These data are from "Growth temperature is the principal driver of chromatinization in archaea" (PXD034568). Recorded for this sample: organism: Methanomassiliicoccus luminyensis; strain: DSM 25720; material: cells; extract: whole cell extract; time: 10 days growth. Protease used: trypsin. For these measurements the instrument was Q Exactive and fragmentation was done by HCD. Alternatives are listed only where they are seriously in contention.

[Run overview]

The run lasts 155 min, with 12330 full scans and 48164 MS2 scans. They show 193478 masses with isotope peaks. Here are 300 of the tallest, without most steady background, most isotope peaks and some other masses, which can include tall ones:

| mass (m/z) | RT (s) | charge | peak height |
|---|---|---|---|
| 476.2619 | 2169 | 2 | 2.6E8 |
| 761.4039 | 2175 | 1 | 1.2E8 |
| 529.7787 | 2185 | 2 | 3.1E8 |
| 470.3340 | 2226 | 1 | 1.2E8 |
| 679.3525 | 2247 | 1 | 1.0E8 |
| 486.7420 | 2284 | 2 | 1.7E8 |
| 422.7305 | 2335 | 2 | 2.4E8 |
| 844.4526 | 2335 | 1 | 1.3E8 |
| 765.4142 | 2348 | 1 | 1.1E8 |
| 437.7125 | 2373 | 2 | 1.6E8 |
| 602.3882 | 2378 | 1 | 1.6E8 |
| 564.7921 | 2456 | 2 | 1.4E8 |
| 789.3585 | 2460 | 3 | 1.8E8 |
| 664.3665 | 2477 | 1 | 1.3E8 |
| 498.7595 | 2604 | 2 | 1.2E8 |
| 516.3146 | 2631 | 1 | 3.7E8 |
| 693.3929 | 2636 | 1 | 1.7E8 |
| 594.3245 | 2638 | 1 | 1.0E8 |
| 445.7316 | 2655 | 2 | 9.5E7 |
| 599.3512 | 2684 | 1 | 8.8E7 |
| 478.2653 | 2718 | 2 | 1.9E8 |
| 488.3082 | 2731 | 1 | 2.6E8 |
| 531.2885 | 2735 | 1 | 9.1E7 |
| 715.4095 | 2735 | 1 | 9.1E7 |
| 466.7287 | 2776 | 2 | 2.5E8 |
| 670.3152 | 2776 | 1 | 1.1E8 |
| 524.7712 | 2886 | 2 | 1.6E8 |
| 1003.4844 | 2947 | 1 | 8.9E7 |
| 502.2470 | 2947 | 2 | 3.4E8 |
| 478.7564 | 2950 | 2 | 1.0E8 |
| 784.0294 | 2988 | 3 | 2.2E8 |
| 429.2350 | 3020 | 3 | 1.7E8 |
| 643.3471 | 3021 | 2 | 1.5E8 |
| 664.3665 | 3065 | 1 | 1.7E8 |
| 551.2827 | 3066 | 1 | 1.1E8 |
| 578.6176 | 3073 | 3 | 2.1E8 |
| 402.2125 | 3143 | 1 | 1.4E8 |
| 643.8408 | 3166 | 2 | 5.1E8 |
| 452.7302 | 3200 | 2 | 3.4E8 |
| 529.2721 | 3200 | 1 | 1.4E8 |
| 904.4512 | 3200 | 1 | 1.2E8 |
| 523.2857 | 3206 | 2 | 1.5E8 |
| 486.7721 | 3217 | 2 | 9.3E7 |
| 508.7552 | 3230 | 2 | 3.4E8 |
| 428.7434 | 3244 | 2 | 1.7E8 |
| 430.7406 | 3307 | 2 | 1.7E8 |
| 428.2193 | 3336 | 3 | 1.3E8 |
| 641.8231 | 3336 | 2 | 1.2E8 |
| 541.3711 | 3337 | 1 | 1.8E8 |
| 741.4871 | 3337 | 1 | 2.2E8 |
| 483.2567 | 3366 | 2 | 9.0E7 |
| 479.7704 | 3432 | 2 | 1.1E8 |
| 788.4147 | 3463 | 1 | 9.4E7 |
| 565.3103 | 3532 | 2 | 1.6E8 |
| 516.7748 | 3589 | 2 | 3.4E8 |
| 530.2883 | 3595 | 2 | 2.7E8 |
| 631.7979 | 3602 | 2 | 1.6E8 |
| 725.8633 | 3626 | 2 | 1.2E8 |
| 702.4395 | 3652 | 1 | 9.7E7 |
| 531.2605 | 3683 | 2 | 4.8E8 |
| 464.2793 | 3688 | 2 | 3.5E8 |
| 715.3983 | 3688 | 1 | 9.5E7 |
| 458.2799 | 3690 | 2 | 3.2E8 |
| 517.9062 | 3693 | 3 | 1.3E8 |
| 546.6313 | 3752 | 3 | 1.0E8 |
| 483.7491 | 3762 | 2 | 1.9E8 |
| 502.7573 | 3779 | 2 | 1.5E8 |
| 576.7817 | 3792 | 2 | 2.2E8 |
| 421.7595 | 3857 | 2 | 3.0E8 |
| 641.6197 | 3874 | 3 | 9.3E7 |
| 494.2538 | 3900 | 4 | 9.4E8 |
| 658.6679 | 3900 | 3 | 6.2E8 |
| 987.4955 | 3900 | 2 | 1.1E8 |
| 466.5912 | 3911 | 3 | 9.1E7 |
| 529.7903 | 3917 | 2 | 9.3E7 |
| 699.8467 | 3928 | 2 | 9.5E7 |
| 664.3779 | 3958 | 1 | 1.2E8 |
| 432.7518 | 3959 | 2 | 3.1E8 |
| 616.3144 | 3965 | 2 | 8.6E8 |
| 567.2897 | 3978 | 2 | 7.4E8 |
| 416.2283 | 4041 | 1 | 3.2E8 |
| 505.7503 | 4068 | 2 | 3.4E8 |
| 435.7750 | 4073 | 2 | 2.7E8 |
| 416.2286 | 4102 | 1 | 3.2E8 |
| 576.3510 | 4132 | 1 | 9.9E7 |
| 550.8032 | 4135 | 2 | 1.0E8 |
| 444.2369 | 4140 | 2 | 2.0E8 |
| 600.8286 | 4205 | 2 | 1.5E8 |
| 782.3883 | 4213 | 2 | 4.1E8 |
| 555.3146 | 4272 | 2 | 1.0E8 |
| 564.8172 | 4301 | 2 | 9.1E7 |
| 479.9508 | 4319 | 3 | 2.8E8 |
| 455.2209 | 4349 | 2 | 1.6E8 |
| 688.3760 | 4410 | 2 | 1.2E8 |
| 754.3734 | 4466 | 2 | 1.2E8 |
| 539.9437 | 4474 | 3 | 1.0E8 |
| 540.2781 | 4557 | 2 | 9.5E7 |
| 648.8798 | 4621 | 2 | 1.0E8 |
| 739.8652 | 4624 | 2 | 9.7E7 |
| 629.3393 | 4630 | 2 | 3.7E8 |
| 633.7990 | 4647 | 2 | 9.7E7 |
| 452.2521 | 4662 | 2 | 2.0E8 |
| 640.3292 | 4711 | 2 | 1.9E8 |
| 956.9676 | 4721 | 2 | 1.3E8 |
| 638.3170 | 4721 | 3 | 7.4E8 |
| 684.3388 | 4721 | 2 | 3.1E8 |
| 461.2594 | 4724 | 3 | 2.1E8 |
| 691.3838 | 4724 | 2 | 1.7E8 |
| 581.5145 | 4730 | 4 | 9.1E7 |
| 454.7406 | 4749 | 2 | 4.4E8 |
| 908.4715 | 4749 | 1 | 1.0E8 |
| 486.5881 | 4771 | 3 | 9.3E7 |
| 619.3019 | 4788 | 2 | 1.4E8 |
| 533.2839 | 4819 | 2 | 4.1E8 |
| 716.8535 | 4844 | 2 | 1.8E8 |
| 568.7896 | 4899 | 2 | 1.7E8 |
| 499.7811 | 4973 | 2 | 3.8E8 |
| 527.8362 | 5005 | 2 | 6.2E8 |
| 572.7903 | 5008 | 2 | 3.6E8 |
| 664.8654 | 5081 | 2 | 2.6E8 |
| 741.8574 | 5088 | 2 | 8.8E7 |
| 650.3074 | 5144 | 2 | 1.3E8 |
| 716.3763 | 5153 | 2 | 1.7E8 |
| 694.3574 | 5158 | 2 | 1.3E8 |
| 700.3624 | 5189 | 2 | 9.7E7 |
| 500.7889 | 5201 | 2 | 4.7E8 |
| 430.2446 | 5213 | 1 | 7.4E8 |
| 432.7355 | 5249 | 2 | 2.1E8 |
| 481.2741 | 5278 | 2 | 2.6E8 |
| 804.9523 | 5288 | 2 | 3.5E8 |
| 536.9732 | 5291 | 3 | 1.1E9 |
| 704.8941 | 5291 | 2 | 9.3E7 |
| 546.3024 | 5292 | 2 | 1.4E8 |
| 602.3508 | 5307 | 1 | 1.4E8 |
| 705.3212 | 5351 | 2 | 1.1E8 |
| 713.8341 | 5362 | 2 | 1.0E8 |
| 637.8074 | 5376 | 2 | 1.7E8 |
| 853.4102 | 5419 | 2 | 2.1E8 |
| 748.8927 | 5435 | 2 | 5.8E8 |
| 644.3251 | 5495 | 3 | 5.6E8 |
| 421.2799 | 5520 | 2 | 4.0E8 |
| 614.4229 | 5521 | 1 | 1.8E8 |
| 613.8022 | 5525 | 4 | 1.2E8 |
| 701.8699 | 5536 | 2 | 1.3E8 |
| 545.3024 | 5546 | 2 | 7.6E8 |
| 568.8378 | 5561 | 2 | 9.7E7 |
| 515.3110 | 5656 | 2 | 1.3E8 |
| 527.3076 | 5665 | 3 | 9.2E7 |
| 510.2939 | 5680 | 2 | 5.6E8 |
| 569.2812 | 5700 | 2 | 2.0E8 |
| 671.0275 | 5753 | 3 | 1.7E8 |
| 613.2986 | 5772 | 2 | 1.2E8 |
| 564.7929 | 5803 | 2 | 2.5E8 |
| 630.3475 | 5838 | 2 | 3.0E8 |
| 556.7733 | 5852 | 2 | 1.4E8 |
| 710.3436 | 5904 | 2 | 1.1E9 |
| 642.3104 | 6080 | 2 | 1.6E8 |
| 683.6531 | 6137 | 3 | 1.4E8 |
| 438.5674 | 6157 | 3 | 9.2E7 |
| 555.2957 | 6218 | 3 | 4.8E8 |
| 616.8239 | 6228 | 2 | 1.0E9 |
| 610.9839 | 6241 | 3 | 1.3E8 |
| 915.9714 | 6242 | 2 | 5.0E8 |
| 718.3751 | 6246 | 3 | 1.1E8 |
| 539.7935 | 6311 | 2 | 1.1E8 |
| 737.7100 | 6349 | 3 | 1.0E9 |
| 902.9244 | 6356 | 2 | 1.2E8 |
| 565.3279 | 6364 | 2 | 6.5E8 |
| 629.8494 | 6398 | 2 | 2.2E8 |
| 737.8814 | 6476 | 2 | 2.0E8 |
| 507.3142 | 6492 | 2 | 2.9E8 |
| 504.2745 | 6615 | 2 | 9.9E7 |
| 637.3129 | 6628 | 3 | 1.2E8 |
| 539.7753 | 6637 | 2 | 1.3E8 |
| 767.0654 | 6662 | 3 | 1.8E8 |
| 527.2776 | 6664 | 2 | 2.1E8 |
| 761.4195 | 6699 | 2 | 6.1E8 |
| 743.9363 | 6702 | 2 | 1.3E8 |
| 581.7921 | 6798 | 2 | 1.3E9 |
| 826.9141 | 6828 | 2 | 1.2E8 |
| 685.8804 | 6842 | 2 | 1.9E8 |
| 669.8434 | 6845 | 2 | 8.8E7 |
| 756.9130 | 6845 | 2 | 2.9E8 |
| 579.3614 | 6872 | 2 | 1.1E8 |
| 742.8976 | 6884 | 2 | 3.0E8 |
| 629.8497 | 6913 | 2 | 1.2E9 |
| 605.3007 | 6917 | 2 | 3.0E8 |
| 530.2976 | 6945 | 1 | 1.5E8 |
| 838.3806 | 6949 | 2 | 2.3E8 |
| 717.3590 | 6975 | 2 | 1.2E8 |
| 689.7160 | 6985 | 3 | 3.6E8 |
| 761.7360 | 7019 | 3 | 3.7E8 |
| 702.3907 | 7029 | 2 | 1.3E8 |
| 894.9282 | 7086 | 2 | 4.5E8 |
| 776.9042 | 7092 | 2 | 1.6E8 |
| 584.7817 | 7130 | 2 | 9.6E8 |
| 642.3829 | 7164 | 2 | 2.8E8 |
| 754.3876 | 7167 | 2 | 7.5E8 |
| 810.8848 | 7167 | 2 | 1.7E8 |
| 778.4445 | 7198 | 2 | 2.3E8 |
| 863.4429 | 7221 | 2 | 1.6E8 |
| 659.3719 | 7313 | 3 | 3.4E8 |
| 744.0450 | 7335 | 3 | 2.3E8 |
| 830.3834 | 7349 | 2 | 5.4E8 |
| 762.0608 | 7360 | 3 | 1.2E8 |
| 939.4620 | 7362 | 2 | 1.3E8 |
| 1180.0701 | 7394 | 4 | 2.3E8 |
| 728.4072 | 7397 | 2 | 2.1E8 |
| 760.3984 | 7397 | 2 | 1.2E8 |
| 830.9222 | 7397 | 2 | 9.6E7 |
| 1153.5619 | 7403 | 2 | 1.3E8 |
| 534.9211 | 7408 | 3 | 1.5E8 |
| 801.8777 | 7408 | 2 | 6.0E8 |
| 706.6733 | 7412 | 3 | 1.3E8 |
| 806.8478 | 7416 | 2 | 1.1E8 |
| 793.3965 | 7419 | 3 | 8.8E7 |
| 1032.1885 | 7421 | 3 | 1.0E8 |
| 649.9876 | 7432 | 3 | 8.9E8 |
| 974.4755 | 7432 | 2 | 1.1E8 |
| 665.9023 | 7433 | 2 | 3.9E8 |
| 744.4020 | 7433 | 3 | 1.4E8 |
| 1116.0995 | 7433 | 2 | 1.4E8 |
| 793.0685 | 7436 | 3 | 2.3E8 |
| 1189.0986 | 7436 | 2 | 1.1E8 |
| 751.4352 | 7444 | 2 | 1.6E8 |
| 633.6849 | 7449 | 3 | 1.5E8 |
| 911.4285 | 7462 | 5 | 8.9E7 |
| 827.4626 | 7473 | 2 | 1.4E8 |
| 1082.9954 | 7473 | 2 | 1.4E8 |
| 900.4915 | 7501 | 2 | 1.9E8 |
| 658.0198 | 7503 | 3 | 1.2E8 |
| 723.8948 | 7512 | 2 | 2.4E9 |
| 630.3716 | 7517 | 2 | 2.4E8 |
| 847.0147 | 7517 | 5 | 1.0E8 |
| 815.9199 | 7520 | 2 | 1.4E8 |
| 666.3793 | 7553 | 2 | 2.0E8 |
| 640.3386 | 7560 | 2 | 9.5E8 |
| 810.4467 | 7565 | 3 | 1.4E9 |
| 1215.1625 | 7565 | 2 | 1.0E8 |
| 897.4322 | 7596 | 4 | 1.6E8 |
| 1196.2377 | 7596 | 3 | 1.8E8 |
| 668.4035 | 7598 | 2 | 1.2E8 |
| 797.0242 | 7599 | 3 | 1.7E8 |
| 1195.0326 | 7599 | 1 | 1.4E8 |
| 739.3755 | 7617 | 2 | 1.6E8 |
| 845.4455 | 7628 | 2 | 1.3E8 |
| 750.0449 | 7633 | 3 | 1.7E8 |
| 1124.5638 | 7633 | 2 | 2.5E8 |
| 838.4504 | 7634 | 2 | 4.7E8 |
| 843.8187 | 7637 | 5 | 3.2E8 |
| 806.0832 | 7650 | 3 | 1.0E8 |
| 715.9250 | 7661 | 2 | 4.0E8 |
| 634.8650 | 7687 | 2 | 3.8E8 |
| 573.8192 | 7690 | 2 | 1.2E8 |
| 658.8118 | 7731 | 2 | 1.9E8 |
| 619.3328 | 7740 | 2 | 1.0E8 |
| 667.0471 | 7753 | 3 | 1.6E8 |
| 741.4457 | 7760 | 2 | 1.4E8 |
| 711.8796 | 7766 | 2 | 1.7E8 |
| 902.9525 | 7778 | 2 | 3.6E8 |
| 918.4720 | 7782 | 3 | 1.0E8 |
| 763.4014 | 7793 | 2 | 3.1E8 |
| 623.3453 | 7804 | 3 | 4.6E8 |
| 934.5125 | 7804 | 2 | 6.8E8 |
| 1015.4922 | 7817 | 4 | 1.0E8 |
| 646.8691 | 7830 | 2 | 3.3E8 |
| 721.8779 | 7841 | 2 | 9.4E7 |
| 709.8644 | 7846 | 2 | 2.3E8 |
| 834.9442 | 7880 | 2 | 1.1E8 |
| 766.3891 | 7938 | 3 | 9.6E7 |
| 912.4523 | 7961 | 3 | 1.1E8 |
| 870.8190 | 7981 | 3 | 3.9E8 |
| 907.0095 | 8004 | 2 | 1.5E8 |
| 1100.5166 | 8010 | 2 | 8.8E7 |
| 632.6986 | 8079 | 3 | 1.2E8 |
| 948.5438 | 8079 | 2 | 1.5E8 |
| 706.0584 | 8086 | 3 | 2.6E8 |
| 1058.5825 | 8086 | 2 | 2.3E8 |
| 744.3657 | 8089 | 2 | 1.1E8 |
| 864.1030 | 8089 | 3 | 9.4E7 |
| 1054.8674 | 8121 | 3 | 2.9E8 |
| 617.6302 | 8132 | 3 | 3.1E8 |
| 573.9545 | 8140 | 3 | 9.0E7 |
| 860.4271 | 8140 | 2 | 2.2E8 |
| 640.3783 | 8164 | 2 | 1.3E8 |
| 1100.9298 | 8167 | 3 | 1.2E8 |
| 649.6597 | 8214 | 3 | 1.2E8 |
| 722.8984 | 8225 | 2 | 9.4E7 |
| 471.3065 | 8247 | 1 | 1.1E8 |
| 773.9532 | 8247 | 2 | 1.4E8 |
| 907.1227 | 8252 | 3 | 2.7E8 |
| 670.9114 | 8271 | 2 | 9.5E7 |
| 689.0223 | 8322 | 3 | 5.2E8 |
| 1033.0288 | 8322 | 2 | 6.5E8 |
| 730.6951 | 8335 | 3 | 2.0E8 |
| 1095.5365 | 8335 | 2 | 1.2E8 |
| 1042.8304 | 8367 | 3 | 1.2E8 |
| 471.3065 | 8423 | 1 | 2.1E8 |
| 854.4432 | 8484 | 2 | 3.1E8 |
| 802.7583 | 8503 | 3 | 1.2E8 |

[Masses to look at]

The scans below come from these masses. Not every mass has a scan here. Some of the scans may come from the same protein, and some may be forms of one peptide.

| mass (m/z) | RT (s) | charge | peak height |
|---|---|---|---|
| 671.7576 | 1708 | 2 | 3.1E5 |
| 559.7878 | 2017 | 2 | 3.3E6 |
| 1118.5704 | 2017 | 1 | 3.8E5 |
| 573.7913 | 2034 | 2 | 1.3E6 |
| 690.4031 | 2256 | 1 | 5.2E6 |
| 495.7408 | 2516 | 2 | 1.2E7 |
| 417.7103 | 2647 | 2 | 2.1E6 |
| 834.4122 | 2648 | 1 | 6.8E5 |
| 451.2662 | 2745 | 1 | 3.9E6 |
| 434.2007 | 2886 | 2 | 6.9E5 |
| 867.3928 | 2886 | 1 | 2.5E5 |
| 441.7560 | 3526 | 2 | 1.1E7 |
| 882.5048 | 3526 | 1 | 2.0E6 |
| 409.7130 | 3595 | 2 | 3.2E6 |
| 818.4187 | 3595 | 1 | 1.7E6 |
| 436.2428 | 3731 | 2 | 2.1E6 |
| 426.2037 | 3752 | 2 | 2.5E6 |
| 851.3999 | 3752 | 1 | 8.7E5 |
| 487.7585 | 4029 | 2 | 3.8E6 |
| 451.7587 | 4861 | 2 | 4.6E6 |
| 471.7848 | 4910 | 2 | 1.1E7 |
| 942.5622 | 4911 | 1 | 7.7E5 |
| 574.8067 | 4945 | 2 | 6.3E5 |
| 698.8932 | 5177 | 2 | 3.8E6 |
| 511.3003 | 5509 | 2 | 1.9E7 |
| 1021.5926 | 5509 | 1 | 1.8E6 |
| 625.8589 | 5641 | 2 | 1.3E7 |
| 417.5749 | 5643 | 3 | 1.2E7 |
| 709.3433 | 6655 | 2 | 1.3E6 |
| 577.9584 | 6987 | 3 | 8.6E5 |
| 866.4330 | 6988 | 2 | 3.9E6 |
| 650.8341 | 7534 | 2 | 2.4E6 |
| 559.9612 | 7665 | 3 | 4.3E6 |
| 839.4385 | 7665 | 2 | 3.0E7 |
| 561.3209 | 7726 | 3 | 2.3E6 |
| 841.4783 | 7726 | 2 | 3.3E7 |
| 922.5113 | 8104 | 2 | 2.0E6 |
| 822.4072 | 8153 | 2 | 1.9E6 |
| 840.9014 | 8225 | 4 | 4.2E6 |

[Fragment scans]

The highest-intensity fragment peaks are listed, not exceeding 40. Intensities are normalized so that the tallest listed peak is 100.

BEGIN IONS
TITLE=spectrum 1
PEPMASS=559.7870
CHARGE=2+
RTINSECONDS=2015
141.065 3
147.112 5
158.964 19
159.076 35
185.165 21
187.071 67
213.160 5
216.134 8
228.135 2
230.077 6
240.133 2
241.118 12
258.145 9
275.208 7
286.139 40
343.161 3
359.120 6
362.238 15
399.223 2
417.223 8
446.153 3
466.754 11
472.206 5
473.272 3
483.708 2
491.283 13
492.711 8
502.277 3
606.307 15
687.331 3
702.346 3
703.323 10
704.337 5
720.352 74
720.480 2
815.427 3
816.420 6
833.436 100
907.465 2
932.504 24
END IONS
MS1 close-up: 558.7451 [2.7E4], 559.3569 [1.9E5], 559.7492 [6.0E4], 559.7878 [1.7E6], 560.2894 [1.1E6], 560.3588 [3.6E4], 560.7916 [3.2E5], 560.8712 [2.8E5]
Shortlist:
#1 DAVINEDSKK (fairly confident)
#2 DAVINDESKK (doubtful)
The peaks leave doubt about the order of one residue pair.
Ion assignments under the best match:
ion	m/z
y1	147.112
a2	159.076
int VI-CO	185.165
b2	187.071
int VI	213.160
int SK	216.134
int IN	228.135
a3	258.145
y2	275.208
b3	286.139
int NED	359.120
y3	362.238
b4	399.223
y7^2	417.223
int NEDS	446.153
y8^2	466.754
int INED	472.206
y9^2	502.277
y5	606.307
y6-H2O	702.346
y6-NH3	703.323
y6	720.352
y7-H2O	815.427
y7	833.436
y8	932.504

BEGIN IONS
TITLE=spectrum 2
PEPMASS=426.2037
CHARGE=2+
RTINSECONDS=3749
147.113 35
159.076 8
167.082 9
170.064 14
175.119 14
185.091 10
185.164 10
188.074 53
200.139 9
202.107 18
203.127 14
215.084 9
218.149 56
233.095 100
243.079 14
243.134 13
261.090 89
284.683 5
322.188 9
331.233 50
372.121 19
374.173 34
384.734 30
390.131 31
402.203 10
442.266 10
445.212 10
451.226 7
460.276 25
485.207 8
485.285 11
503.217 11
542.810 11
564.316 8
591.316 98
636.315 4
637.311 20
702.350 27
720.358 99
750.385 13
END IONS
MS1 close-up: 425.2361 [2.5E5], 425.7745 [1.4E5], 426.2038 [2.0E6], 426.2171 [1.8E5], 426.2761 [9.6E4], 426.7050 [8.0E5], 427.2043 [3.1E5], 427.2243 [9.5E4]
Shortlist:
#1 MEMELAK (confident)
Ion assignments:
ion	m/z
y1	147.113
y2-H2O	200.139
y2	218.149
a2	233.095
b2-H2O	243.079
int EL	243.134
b2	261.090
y3	331.233
int EME-H2O	372.121
int MEL	374.173
int EME	390.131
y4-H2O	442.266
int MELA	445.212
y4	460.276
int EMEL	503.217
y5	591.316
y6-H2O	702.350
y6	720.358

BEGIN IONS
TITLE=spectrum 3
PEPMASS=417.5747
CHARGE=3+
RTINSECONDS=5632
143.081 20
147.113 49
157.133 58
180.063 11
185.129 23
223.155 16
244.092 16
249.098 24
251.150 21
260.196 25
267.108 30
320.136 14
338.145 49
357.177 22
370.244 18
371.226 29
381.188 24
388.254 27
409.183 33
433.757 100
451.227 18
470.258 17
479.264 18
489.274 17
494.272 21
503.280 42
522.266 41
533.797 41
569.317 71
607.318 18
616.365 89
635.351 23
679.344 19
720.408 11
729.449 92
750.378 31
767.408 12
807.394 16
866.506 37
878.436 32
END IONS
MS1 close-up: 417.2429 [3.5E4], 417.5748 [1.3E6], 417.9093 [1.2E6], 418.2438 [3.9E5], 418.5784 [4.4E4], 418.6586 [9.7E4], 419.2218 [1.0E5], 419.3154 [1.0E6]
Shortlist:
#1 LAAEHLLDQLK (confident)
Ion assignments:
ion	m/z
int AA	143.081
y1	147.113
a2	157.133
b2	185.129
int HL-CO	223.155
int DQ	244.092
int EH-H2O	249.098
int HL	251.150
y2	260.196
int EH	267.108
int AEH-H2O	320.136
int AEH	338.145
int LDQ	357.177
y3-H2O	370.244
y3-NH3	371.226
y3	388.254
int AAEH	409.183
y7^2	433.757
int AEHL	451.227
int LLDQ	470.258
int HLLD	479.264
y8-H2O^2	489.274
a5	494.272
y4	503.280
b5	522.266
y9^2	533.797
y10^2	569.317
y5	616.365
b6	635.351
y6	729.449
y7	866.506

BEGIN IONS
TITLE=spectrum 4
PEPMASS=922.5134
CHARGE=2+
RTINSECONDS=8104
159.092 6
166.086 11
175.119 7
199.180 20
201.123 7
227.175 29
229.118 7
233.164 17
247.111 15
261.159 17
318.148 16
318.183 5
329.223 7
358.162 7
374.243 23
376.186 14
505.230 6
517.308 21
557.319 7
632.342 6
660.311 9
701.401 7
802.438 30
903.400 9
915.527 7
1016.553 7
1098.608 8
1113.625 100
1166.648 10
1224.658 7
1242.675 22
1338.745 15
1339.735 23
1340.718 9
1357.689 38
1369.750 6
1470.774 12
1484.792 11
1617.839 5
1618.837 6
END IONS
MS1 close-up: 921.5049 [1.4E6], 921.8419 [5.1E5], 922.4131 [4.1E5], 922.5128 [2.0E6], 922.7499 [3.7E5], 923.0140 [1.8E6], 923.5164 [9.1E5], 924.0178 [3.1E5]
Shortlist:
#1 ILFLDEPTLGLDIQTR (confident)
Ion assignments:
ion	m/z
y1	175.119
a2	199.180
int LD-CO	201.123
b2	227.175
int LD	229.118
int LF-CO	233.164
int LF	261.159
int LDE	358.162
b3	374.243
int FLD	376.186
int FLDE	505.230
y4	517.308
y10^2	557.319
y5	632.342
y7	802.438
y8	915.527
y10	1113.625
y11-H2O	1224.658
y11	1242.675
y12	1357.689
y13	1470.774
y14	1617.839
y14 13C	1618.837

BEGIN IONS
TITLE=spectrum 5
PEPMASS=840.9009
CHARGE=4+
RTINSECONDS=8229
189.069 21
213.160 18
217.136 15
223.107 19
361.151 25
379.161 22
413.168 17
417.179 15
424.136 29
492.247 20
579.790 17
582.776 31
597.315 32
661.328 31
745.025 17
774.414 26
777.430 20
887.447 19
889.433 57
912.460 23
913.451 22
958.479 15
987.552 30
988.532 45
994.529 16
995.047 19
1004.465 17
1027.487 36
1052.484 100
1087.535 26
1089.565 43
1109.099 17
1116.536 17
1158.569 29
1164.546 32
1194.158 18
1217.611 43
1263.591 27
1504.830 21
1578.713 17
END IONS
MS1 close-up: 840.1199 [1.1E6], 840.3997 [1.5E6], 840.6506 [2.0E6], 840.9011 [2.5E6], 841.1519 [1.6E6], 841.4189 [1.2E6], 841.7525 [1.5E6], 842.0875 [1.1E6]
Shortlist: no confident match

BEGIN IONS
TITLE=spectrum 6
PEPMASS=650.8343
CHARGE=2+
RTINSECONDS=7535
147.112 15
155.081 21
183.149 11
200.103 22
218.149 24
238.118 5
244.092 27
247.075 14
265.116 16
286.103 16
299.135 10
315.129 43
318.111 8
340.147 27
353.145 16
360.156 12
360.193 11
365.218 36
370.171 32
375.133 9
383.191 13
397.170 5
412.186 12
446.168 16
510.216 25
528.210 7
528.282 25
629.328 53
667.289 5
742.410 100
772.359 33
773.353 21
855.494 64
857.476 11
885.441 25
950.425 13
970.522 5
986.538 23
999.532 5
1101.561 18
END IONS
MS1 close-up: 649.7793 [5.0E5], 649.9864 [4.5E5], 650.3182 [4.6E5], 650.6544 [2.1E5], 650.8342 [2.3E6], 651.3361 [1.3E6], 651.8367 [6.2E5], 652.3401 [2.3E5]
Shortlist:
#1 AGADMIITYFAK (confident)
Ion assignments:
ion	m/z
y1	147.112
b3	200.103
y2	218.149
int GAD	244.092
int DM	247.075
int TY	265.116
b4	315.129
int ADM	318.111
int DMI	360.156
y3	365.218
int GADM	375.133
int TYF	412.186
b5	446.168
y4	528.282
y5	629.328
y6	742.410
y7	855.494
y8	986.538
y9	1101.561

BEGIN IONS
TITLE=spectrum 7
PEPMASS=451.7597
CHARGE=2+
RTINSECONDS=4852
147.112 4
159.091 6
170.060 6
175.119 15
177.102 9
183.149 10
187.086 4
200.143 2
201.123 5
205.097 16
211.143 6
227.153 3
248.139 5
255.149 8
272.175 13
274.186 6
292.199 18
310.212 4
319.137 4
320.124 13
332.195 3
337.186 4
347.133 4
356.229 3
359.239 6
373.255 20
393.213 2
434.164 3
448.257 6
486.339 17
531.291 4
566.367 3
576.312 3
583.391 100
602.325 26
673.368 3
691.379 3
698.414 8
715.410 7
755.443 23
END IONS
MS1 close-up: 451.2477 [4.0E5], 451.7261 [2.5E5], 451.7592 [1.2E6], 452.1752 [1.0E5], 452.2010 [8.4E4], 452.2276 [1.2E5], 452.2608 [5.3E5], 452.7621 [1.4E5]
Shortlist:
#1 FGDPIVVR (confident)
Ion assignments:
ion	m/z
y1	175.119
a2	177.102
int PI-CO	183.149
b2-H2O	187.086
b2	205.097
int PI	211.143
y2	274.186
y5^2	292.199
int PIV	310.212
b3	320.124
y3-NH3	356.229
y3	373.255
y4	486.339
y5-NH3	566.367
y5	583.391
y6	698.414
y7	755.443

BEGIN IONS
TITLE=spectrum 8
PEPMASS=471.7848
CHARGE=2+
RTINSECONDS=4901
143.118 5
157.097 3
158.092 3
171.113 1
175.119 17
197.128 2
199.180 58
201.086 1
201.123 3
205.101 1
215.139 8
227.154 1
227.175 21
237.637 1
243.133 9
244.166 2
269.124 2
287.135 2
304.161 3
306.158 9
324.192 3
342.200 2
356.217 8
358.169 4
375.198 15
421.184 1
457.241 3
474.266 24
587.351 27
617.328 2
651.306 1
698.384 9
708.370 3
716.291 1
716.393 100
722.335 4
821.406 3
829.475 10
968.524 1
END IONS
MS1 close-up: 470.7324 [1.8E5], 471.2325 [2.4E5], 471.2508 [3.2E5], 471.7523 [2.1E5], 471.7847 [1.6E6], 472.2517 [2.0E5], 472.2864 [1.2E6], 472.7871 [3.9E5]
Shortlist:
#1 LLEIVAER (confident)
Ion assignments:
ion	m/z
int VA-CO	143.118
y1-NH3	158.092
int VA	171.113
y1	175.119
a2	199.180
int AE	201.086
int LE-CO	215.139
b2	227.175
y4^2	237.637
int LE	243.133
y2-NH3	287.135
y2	304.161
int EIV-H2O	324.192
int EIV	342.200
b3	356.217
y3-NH3	358.169
y3	375.198
y4-NH3	457.241
y4	474.266
y5	587.351
y6-H2O	698.384
y6	716.393
y7	829.475

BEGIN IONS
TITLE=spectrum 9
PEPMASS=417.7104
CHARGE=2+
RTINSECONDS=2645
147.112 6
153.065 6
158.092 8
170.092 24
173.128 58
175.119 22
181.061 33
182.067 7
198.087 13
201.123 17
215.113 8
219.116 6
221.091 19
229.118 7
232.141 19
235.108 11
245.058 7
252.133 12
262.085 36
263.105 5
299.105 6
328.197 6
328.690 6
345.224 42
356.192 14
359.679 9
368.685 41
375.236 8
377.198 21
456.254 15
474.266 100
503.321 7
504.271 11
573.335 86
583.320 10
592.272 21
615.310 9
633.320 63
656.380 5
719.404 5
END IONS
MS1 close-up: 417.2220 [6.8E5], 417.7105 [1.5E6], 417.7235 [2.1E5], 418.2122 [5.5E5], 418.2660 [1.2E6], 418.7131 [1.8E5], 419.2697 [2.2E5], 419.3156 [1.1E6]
Shortlist:
#1 NM[+15.9949]VELGR (confident)
Ion assignments:
ion	m/z
y1-NH3	158.092
y1	175.119
b2-CH4SO	198.087
int VE-CO	201.123
y2-NH3	215.113
int VE	229.118
y2	232.141
b2-NH3	245.058
b2	262.085
y3-NH3	328.197
y3	345.224
y4-H2O	456.254
y4	474.266
y5	573.335

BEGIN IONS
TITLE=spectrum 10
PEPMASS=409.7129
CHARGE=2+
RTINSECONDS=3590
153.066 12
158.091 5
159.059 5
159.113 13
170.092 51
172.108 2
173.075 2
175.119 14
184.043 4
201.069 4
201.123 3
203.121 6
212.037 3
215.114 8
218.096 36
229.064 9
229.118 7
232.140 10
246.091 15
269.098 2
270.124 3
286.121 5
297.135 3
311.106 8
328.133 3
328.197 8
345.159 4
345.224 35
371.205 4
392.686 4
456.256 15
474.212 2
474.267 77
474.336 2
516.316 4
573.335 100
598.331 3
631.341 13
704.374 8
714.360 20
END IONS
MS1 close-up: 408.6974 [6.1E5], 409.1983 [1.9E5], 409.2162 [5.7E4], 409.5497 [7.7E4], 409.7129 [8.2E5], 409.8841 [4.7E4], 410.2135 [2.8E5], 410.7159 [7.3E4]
Against scan 9, the neutral mass is about 16.00 Da lighter. Recurring here: scan 9's y1, y2, y3, y4 and y5. Moved by the same mass: scan 9's b2 to 246.091.
Shortlist:
#1 NMVELGR (confident)
Ion assignments:
ion	m/z
y1-NH3	158.091
y1	175.119
int VE-CO	201.123
y2-NH3	215.114
a2	218.096
b2-NH3	229.064
int VE	229.118
y2	232.140
b2	246.091
b3-NH3	328.133
y3-NH3	328.197
b3	345.159
y3	345.224
y4-H2O	456.256
y4	474.267
y5	573.335
y6	704.374

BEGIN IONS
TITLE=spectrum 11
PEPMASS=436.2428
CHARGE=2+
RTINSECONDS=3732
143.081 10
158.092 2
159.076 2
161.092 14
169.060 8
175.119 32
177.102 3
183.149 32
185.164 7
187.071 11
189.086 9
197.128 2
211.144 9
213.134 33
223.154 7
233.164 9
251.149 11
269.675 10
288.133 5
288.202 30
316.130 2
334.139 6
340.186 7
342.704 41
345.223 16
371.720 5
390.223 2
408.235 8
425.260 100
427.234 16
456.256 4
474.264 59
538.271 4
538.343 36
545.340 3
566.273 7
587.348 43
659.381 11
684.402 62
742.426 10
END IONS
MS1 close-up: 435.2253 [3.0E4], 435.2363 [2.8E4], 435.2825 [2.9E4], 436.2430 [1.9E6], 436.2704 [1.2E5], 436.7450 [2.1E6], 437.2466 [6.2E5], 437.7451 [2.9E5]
Shortlist:
#1 EGFIHIR (fairly confident)
Ion assignments:
ion	m/z
y1-NH3	158.092
a2	159.076
b2-H2O	169.060
y1	175.119
b2	187.071
int IH-CO	223.154
int IH	251.149
y4^2	269.675
y2	288.202
b3-H2O	316.130
b3	334.139
y6^2	371.720
y3-NH3	408.235
y3	425.260
precursor-H2O^2	427.234
y4	538.343
b5-H2O	566.273
y6	742.426

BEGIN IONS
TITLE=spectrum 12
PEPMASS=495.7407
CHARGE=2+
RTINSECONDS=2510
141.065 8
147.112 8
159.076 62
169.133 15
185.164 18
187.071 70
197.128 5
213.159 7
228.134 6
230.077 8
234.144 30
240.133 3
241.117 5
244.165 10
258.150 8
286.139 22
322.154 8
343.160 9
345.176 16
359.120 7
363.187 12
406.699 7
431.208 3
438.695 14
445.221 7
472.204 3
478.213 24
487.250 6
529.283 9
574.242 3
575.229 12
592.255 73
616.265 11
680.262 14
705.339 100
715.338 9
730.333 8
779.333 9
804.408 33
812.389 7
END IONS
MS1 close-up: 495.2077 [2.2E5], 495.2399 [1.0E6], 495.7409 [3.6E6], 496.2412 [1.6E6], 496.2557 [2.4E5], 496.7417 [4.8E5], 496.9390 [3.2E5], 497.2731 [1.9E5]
Relative to scan 1, the neutral mass is about 128.09 Da lighter. The peaks in common include scan 1's b2, b3 and y1. Moved by the same mass: scan 1's y3 to 234.144 (y2 here), y5 to 478.213 (y4 here), y6 to 592.255 (y5 here), y7 to 705.339 (y6 here), y8 to 804.408 (y7 here).
Shortlist:
#1 DAVINEDSK (fairly confident)
Ion assignments:
ion	m/z
y1	147.112
a2	159.076
int VI-CO	185.164
b2	187.071
int VI	213.159
int IN	228.134
y2	234.144
b3	286.139
int NED	359.120
int INED	472.204
y4	478.213
y5-H2O	574.242
y5-NH3	575.229
y5	592.255
y6	705.339
y7	804.408

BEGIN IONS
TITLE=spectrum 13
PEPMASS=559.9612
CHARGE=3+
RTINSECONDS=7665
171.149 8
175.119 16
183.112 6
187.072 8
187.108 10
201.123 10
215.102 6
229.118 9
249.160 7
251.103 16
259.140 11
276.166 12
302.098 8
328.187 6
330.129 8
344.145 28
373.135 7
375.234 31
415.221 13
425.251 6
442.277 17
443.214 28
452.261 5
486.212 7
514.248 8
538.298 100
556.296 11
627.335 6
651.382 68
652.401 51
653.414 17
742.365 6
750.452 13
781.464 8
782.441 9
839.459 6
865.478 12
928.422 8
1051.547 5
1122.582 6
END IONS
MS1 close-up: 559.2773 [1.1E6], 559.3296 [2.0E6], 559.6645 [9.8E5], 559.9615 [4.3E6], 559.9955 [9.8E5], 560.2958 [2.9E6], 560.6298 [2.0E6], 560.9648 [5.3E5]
Shortlist:
#1 LEDVIGDADVLYVTR (confident)
Ion assignments:
ion	m/z
y1	175.119
int VT-H2O	183.112
int DA	187.072
int DV-CO	187.108
int VT	201.123
int DV	215.102
y2-NH3	259.140
y2	276.166
int DAD	302.098
int DVI	328.187
int EDV	344.145
y3	375.234
y4	538.298
b6	627.335
y5	651.382
b7	742.365
y6	750.452
y7	865.478
b9	928.422
y9	1051.547

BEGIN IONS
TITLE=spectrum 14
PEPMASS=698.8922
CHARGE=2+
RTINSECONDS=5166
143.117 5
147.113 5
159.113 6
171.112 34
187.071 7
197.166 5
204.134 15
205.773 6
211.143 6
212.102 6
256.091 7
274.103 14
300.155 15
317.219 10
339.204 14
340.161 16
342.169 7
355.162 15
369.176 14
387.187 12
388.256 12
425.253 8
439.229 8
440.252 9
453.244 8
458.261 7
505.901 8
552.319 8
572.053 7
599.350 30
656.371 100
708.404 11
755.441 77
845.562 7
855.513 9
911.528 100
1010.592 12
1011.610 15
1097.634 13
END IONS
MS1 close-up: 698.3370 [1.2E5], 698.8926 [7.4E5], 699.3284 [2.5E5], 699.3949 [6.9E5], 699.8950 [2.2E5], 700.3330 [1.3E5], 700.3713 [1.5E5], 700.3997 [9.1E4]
Shortlist:
#1 IGESVGVVGPNAIGK (confident)
Ion assignments:
ion	m/z
a2	143.117
y1	147.113
b2	171.112
int GE	187.071
y2	204.134
int PN	212.102
int GES-H2O	256.091
int GES	274.103
b3	300.155
y3	317.219
int GPNA	340.161
b4-H2O	369.176
b4	387.187
y4	388.256
int PNAIG	453.244
y6	599.350
y7	656.371
y8	755.441
y10	911.528
y11	1010.592
y12	1097.634

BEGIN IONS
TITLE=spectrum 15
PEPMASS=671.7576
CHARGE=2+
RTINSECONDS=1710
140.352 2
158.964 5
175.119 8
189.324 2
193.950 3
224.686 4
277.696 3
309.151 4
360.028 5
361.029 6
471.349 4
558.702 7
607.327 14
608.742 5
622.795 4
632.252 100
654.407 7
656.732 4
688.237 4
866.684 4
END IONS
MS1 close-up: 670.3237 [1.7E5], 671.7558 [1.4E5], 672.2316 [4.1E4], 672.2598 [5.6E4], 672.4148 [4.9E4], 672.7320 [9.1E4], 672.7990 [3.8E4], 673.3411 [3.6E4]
Shortlist: no reliable match

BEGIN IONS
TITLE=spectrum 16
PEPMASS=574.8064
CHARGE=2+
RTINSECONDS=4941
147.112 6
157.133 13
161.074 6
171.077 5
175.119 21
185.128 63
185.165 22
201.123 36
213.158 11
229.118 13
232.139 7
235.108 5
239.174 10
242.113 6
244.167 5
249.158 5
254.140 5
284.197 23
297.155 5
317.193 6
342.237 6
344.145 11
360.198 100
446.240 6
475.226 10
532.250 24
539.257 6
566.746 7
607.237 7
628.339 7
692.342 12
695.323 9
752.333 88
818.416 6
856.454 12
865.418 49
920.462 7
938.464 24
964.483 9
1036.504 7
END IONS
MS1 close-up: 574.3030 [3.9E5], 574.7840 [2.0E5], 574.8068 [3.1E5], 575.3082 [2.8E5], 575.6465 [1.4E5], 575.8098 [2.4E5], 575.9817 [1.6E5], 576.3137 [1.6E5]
Shortlist:
#1 IAVIGYGN[+0.9840]QGR (fairly confident)
Ion assignments:
ion	m/z
a2	157.133
y1	175.119
b2	185.128
int VI-CO	185.165
int VI	213.158
y2	232.139
b3	284.197
y3	360.198
y4	475.226
y5	532.250
y7	752.333
y8	865.418
y9	964.483

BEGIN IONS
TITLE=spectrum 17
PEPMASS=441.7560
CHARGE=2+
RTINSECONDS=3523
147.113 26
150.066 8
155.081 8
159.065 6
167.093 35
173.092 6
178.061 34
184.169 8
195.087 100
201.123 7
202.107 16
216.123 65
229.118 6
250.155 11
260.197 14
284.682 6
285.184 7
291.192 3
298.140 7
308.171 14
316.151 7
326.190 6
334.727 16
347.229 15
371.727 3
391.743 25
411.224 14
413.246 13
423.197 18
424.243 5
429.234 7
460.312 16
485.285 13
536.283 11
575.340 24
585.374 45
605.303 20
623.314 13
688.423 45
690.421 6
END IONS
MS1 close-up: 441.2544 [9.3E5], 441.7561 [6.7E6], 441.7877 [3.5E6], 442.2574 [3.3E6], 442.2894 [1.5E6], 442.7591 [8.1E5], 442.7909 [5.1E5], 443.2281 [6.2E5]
Shortlist:
#1 GHIDLSLK (confident)
Ion assignments:
ion	m/z
y1	147.113
a2	167.093
b2	195.087
int LS	201.123
int ID	229.118
y2	260.197
int DLS-H2O	298.140
b3	308.171
int DLS	316.151
y3	347.229
y7^2	413.246
b4	423.197
int IDLS	429.234
y4	460.312
b5	536.283
y5	575.340
b6-H2O	605.303
b6	623.314
y6	688.423

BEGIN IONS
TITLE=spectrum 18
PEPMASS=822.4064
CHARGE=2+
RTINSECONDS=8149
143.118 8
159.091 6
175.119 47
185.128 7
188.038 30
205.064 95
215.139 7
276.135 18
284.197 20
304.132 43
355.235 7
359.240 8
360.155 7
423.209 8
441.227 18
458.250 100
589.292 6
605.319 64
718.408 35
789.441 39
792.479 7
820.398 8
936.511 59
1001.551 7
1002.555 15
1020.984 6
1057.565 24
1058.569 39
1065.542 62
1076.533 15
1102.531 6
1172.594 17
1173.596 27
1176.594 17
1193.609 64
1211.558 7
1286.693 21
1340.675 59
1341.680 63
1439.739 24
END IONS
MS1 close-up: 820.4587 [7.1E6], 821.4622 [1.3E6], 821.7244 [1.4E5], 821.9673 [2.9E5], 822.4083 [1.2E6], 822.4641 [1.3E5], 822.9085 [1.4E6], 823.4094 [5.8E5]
Shortlist: no reliable match

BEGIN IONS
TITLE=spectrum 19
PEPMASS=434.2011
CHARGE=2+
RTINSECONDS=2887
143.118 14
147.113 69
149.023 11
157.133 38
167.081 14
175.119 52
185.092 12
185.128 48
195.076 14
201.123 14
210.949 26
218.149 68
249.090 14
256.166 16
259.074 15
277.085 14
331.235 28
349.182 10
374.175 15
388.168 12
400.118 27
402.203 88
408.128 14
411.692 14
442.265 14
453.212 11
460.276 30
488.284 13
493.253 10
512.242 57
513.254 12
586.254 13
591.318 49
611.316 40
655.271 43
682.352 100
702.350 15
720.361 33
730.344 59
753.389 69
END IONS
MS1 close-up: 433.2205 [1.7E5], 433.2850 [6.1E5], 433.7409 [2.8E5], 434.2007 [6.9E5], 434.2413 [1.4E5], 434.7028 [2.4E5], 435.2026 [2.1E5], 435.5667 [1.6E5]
Against scan 2, this peptide measures about 15.99 Da heavier. The peaks in common include that scan's y1, y2, y3, y4, y5 and y6. Moved by the same mass: scan 2's b2 to 277.085.
Shortlist:
#1 M[+15.9949]EMELAK (confident)
Ion assignments:
ion	m/z
y1	147.113
y2-NH3	201.123
y2	218.149
a2	249.090
b2-H2O	259.074
b2	277.085
y3	331.235
int MEL	374.175
precursor-CH4SO^2	402.203
b3	408.128
y4-H2O	442.265
y4	460.276
b5-CH4SO	586.254
y5	591.318
y6-H2O	702.350
y6	720.361

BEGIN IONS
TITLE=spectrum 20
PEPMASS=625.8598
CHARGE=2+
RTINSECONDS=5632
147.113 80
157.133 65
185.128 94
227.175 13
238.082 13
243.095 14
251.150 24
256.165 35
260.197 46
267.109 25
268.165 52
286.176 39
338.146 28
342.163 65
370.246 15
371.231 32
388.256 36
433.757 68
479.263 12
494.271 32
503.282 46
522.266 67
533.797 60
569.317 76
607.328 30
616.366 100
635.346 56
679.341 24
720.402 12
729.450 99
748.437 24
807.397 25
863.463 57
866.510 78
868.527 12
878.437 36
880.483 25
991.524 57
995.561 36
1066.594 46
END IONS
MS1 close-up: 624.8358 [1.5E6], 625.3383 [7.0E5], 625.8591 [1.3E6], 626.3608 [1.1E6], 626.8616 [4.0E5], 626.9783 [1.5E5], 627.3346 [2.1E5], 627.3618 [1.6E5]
The same neutral mass as scan 3, in a different charge state and at about the same time. Recurring here: scan 3's y3, y4, y5, y6, y7, y7^2, y9^2 and y10^2.
Shortlist:
#1 LAAEHLLDQLK (confident)
Ion assignments:
ion	m/z
y1	147.113
a2	157.133
b2	185.128
int LL	227.175
int HL	251.150
b3	256.165
y2	260.197
int EH	267.109
int AEH	338.146
y3-H2O	370.246
y3-NH3	371.231
y3	388.256
y7^2	433.757
int HLLD	479.263
a5	494.271
y4	503.282
b5	522.266
y9^2	533.797
y10^2	569.317
y5	616.366
b6	635.346
y6	729.450
b7	748.437
b8	863.463
y7	866.510
b9	991.524
y8	995.561
y9	1066.594

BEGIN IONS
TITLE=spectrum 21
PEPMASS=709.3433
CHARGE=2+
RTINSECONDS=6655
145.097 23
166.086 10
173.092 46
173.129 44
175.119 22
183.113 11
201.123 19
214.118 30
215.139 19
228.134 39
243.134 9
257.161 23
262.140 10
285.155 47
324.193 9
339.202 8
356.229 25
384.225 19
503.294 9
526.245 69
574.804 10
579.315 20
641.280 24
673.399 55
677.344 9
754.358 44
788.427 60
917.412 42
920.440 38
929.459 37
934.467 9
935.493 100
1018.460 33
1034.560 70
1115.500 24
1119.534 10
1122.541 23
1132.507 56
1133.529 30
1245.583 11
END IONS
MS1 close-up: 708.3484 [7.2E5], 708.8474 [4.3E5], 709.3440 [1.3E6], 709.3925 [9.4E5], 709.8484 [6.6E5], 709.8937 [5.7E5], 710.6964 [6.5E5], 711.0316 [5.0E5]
Shortlist:
#1 TAINTYLDGYMR (confident)
Ion assignments:
ion	m/z
a2	145.097
b2	173.092
y1	175.119
y4	526.245
y5	641.280
y6	754.358
y7	917.412
y8	1018.460
y9-NH3	1115.500
y9	1132.507
y10	1245.583

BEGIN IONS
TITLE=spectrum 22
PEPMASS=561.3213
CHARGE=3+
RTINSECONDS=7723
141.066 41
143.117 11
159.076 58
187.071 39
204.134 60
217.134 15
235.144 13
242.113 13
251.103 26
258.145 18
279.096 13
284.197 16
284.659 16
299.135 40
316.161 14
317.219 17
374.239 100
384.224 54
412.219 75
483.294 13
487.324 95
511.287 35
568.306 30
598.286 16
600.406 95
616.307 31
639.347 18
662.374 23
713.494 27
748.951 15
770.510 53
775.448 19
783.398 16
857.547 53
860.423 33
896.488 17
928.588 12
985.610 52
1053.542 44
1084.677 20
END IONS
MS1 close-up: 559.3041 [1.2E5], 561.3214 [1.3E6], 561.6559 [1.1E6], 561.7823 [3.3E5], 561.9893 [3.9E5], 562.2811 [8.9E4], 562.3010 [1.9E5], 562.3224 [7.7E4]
Shortlist:
#1 GEPGSGIVGASGLLLGLGK (confident)
Ion assignments:
ion	m/z
a2	159.076
b2	187.071
y2	204.134
int PGS	242.113
int SGI	258.145
int GLL	284.197
int PGSG	299.135
y3	317.219
y4	374.239
int PGSGI	412.219
y5	487.324
int PGSGIV	511.287
b7	598.286
y6	600.406
y7	713.494
y8	770.510
y9	857.547
y10	928.588
y11	985.610
y12	1084.677

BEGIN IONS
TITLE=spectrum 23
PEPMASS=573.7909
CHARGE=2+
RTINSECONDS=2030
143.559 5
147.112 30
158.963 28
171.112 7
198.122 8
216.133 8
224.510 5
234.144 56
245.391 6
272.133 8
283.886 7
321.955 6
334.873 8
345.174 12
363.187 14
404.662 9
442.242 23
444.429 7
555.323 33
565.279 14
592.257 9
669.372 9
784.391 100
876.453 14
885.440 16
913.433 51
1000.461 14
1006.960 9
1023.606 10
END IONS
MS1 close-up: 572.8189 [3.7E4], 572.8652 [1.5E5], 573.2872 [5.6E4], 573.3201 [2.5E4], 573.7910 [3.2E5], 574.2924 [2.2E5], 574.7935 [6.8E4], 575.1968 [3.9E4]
Compared with scan 12, the neutral mass is about 156.10 Da heavier. Recurring here: scan 12's y1, y2 and y5. Moved by the same mass: scan 12's b3 to 442.242 (b4 here).
Shortlist:
#1 RDAVINEDSK (fairly confident)
#2 RDAVINDESK (doubtful)
The peaks leave doubt about the order of one residue pair.
Ion assignments under the best match:
ion	m/z
y1	147.112
int AV	171.112
y2-H2O	216.133
y2	234.144
b2	272.133
b4	442.242
b5	555.323
precursor-NH3^2	565.279
y5	592.257
b6	669.372
a8	885.440
b8	913.433
b9	1000.461

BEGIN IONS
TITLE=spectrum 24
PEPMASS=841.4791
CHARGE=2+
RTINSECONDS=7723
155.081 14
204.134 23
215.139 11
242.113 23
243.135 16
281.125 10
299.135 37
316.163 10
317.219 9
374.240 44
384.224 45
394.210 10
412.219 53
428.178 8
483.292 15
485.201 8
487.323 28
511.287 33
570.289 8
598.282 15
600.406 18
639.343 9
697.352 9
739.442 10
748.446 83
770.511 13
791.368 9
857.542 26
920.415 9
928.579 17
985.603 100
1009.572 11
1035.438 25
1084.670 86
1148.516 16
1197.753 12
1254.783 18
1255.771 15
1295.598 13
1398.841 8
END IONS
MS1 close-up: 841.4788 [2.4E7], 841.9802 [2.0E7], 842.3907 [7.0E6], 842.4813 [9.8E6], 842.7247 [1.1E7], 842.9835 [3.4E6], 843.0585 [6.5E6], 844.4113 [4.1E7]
The same neutral mass as scan 22, in a different charge state and at about the same time. Shared peaks include that scan's y4, y5, y6, y8, y9, y10, y11 and y12.
Shortlist:
#1 GEPGSGIVGASGLLLGLGK (confident)
Ion assignments:
ion	m/z
int PG	155.081
y2	204.134
int PGS	242.113
int PGSG	299.135
y3	317.219
y4	374.240
int PGSGI	412.219
b5	428.178
b6	485.201
y5	487.323
int PGSGIV	511.287
a7	570.289
b7	598.282
y6	600.406
b8	697.352
y17-H2O^2	739.442
y17^2	748.446
y8	770.511
y9	857.542
y10	928.579
y11	985.603
y12	1084.670
y13	1197.753
y14	1254.783
y16	1398.841

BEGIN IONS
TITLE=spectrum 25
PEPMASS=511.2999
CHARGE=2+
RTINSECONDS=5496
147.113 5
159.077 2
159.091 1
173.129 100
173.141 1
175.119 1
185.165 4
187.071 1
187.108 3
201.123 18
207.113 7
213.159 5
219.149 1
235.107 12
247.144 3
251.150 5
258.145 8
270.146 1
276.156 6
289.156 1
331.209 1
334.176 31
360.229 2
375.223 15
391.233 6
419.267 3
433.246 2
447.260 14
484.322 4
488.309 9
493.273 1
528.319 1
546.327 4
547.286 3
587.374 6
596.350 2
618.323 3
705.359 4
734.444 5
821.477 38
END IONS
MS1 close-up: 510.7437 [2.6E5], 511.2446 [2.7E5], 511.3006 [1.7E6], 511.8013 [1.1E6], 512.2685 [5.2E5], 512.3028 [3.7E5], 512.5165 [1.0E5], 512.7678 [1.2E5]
Shortlist:
#1 TVSFVIVEK (confident)
Ion assignments:
ion	m/z
y1	147.113
a2	173.129
int VI-CO	185.165
int VS	187.108
b2	201.123
int SF-CO	207.113
int VI	213.159
int FV-CO	219.149
int SF	235.107
int FV	247.144
y2-H2O	258.145
b3-H2O	270.146
y2	276.156
int VSF	334.176
int FVI	360.229
y3	375.223
int VSFV	433.246
int SFVI	447.260
y4	488.309
y5	587.374
y6	734.444
y7	821.477

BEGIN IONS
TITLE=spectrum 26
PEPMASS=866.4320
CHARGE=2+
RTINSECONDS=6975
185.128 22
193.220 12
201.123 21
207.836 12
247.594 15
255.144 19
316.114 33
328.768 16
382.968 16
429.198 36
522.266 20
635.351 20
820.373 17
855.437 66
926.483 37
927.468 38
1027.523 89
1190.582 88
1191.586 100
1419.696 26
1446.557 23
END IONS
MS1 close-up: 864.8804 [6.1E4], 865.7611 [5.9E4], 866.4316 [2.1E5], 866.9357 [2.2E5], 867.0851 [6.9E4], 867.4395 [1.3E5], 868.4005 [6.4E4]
Shortlist:
#1 IAEDLYTAGYISYPR (confident)
Ion assignments:
ion	m/z
b2	185.128
int IS	201.123
y2-NH3	255.144
int AED	316.114
b4	429.198
y4	522.266
y5	635.351
y7	855.437
y9	1027.523
y10	1190.582
y10 13C	1191.586

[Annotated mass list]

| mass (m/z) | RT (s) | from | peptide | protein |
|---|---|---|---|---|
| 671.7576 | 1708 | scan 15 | unknown | - |
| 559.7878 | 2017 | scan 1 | DAVINEDSKK | ilvC |
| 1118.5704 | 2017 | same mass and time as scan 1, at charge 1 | DAVINEDSKK | ilvC |
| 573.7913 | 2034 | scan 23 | RDAVINEDSK | ilvC |
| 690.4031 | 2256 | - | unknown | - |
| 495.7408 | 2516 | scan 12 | DAVINEDSK | ilvC |
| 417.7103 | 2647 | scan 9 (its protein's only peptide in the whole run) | NM[+15.9949]VELGR | rpl24e (rests on one peptide) |
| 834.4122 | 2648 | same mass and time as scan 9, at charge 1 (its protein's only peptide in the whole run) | NM[+15.9949]VELGR | rpl24e (rests on one peptide) |
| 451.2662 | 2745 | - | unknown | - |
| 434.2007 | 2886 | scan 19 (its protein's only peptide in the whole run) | M[+15.9949]EMELAK | Aspartate-semialdehyde dehydrogenase (R9T7S9) (rests on one peptide) |
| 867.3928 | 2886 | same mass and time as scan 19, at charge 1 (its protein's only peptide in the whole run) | M[+15.9949]EMELAK | Aspartate-semialdehyde dehydrogenase (R9T7S9) (rests on one peptide) |
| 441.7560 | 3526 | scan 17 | GHIDLSLK | Translation initiation factor 2 subunit alpha (R9T4S2) |
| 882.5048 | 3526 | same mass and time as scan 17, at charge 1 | GHIDLSLK | Translation initiation factor 2 subunit alpha (R9T4S2) |
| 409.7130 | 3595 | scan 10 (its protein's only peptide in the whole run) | NMVELGR | rpl24e (rests on one peptide) |
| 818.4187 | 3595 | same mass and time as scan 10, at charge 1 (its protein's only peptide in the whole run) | NMVELGR | rpl24e (rests on one peptide) |
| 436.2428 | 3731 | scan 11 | EGFIHIR | Translation initiation factor 2 subunit alpha (R9T4S2) |
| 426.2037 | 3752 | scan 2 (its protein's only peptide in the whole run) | MEMELAK | Aspartate-semialdehyde dehydrogenase (R9T7S9) (rests on one peptide) |
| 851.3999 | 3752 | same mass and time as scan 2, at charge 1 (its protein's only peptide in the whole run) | MEMELAK | Aspartate-semialdehyde dehydrogenase (R9T7S9) (rests on one peptide) |
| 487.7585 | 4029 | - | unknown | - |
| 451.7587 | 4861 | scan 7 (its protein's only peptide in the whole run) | FGDPIVVR | S-adenosylmethionine decarboxylase (R9TA26) (rests on one peptide) |
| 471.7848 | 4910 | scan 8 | LLEIVAER | Translation initiation factor 2 subunit alpha (R9T4S2) |
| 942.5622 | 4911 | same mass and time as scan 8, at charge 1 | LLEIVAER | Translation initiation factor 2 subunit alpha (R9T4S2) |
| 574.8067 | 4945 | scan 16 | IAVIGYGN[+0.9840]QGR | ilvC |
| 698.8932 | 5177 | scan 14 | IGESVGVVGPNAIGK | ATPase RIL (R9T943) |
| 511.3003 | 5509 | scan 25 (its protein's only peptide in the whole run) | TVSFVIVEK | rps17 (rests on one peptide) |
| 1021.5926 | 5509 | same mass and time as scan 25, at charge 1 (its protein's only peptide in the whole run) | TVSFVIVEK | rps17 (rests on one peptide) |
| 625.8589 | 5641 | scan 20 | LAAEHLLDQLK | Proteasome assembly chaperone family protein (R9T5S9) |
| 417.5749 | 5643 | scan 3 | LAAEHLLDQLK | Proteasome assembly chaperone family protein (R9T5S9) |
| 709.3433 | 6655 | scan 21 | TAINTYLDGYMR | ATPase RIL (R9T943) |
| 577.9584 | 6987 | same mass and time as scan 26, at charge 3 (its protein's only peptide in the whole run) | IAEDLYTAGYISYPR | topA (rests on one peptide) |
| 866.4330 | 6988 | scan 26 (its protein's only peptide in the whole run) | IAEDLYTAGYISYPR | topA (rests on one peptide) |
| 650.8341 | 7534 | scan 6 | AGADMIITYFAK | Delta-aminolevulinic acid dehydratase (R9T7V5) |
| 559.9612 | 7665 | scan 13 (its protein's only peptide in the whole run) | LEDVIGDADVLYVTR | pyrB (rests on one peptide) |
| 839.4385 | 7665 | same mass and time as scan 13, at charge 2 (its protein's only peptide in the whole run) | LEDVIGDADVLYVTR | pyrB (rests on one peptide) |
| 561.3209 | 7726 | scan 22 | GEPGSGIVGASGLLLGLGK | Proteasome assembly chaperone family protein (R9T5S9) |
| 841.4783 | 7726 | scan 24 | GEPGSGIVGASGLLLGLGK | Proteasome assembly chaperone family protein (R9T5S9) |
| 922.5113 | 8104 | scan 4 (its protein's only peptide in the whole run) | ILFLDEPTLGLDIQTR | Daunorubicin resistance ABC transporter ATPase (R9T8I0) (rests on one peptide) |
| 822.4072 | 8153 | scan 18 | unknown | - |
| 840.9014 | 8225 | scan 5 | unknown | - |

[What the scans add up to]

- Scans 1, 12, 16 and 23: 4 peptides of Ketol-acid reductoisomerase (NADP(+)) (ilvC, R9T4F9, Methanomassiliicoccus intestinalis). These scans cover residues 21-31 and 264-274 of its 329 residues.
- Scans 3, 20, 22 and 24: 2 peptides of Proteasome assembly chaperone family protein (MMINT_05630, R9T5S9, Methanomassiliicoccus intestinalis). These scans cover residues 32-42 and 160-178 of its 255 residues.
- Scans 8, 11 and 17: 3 peptides of Translation initiation factor 2 subunit alpha (MMINT_05610, R9T4S2, Methanomassiliicoccus intestinalis). These scans cover residues 38-44, 76-83 and 106-113 of its 261 residues.
- Scans 14 and 21: 2 peptides of ATPase RIL (MMINT_07820, R9T943, Methanomassiliicoccus intestinalis). These scans cover residues 265-276 and 327-341 of its 560 residues.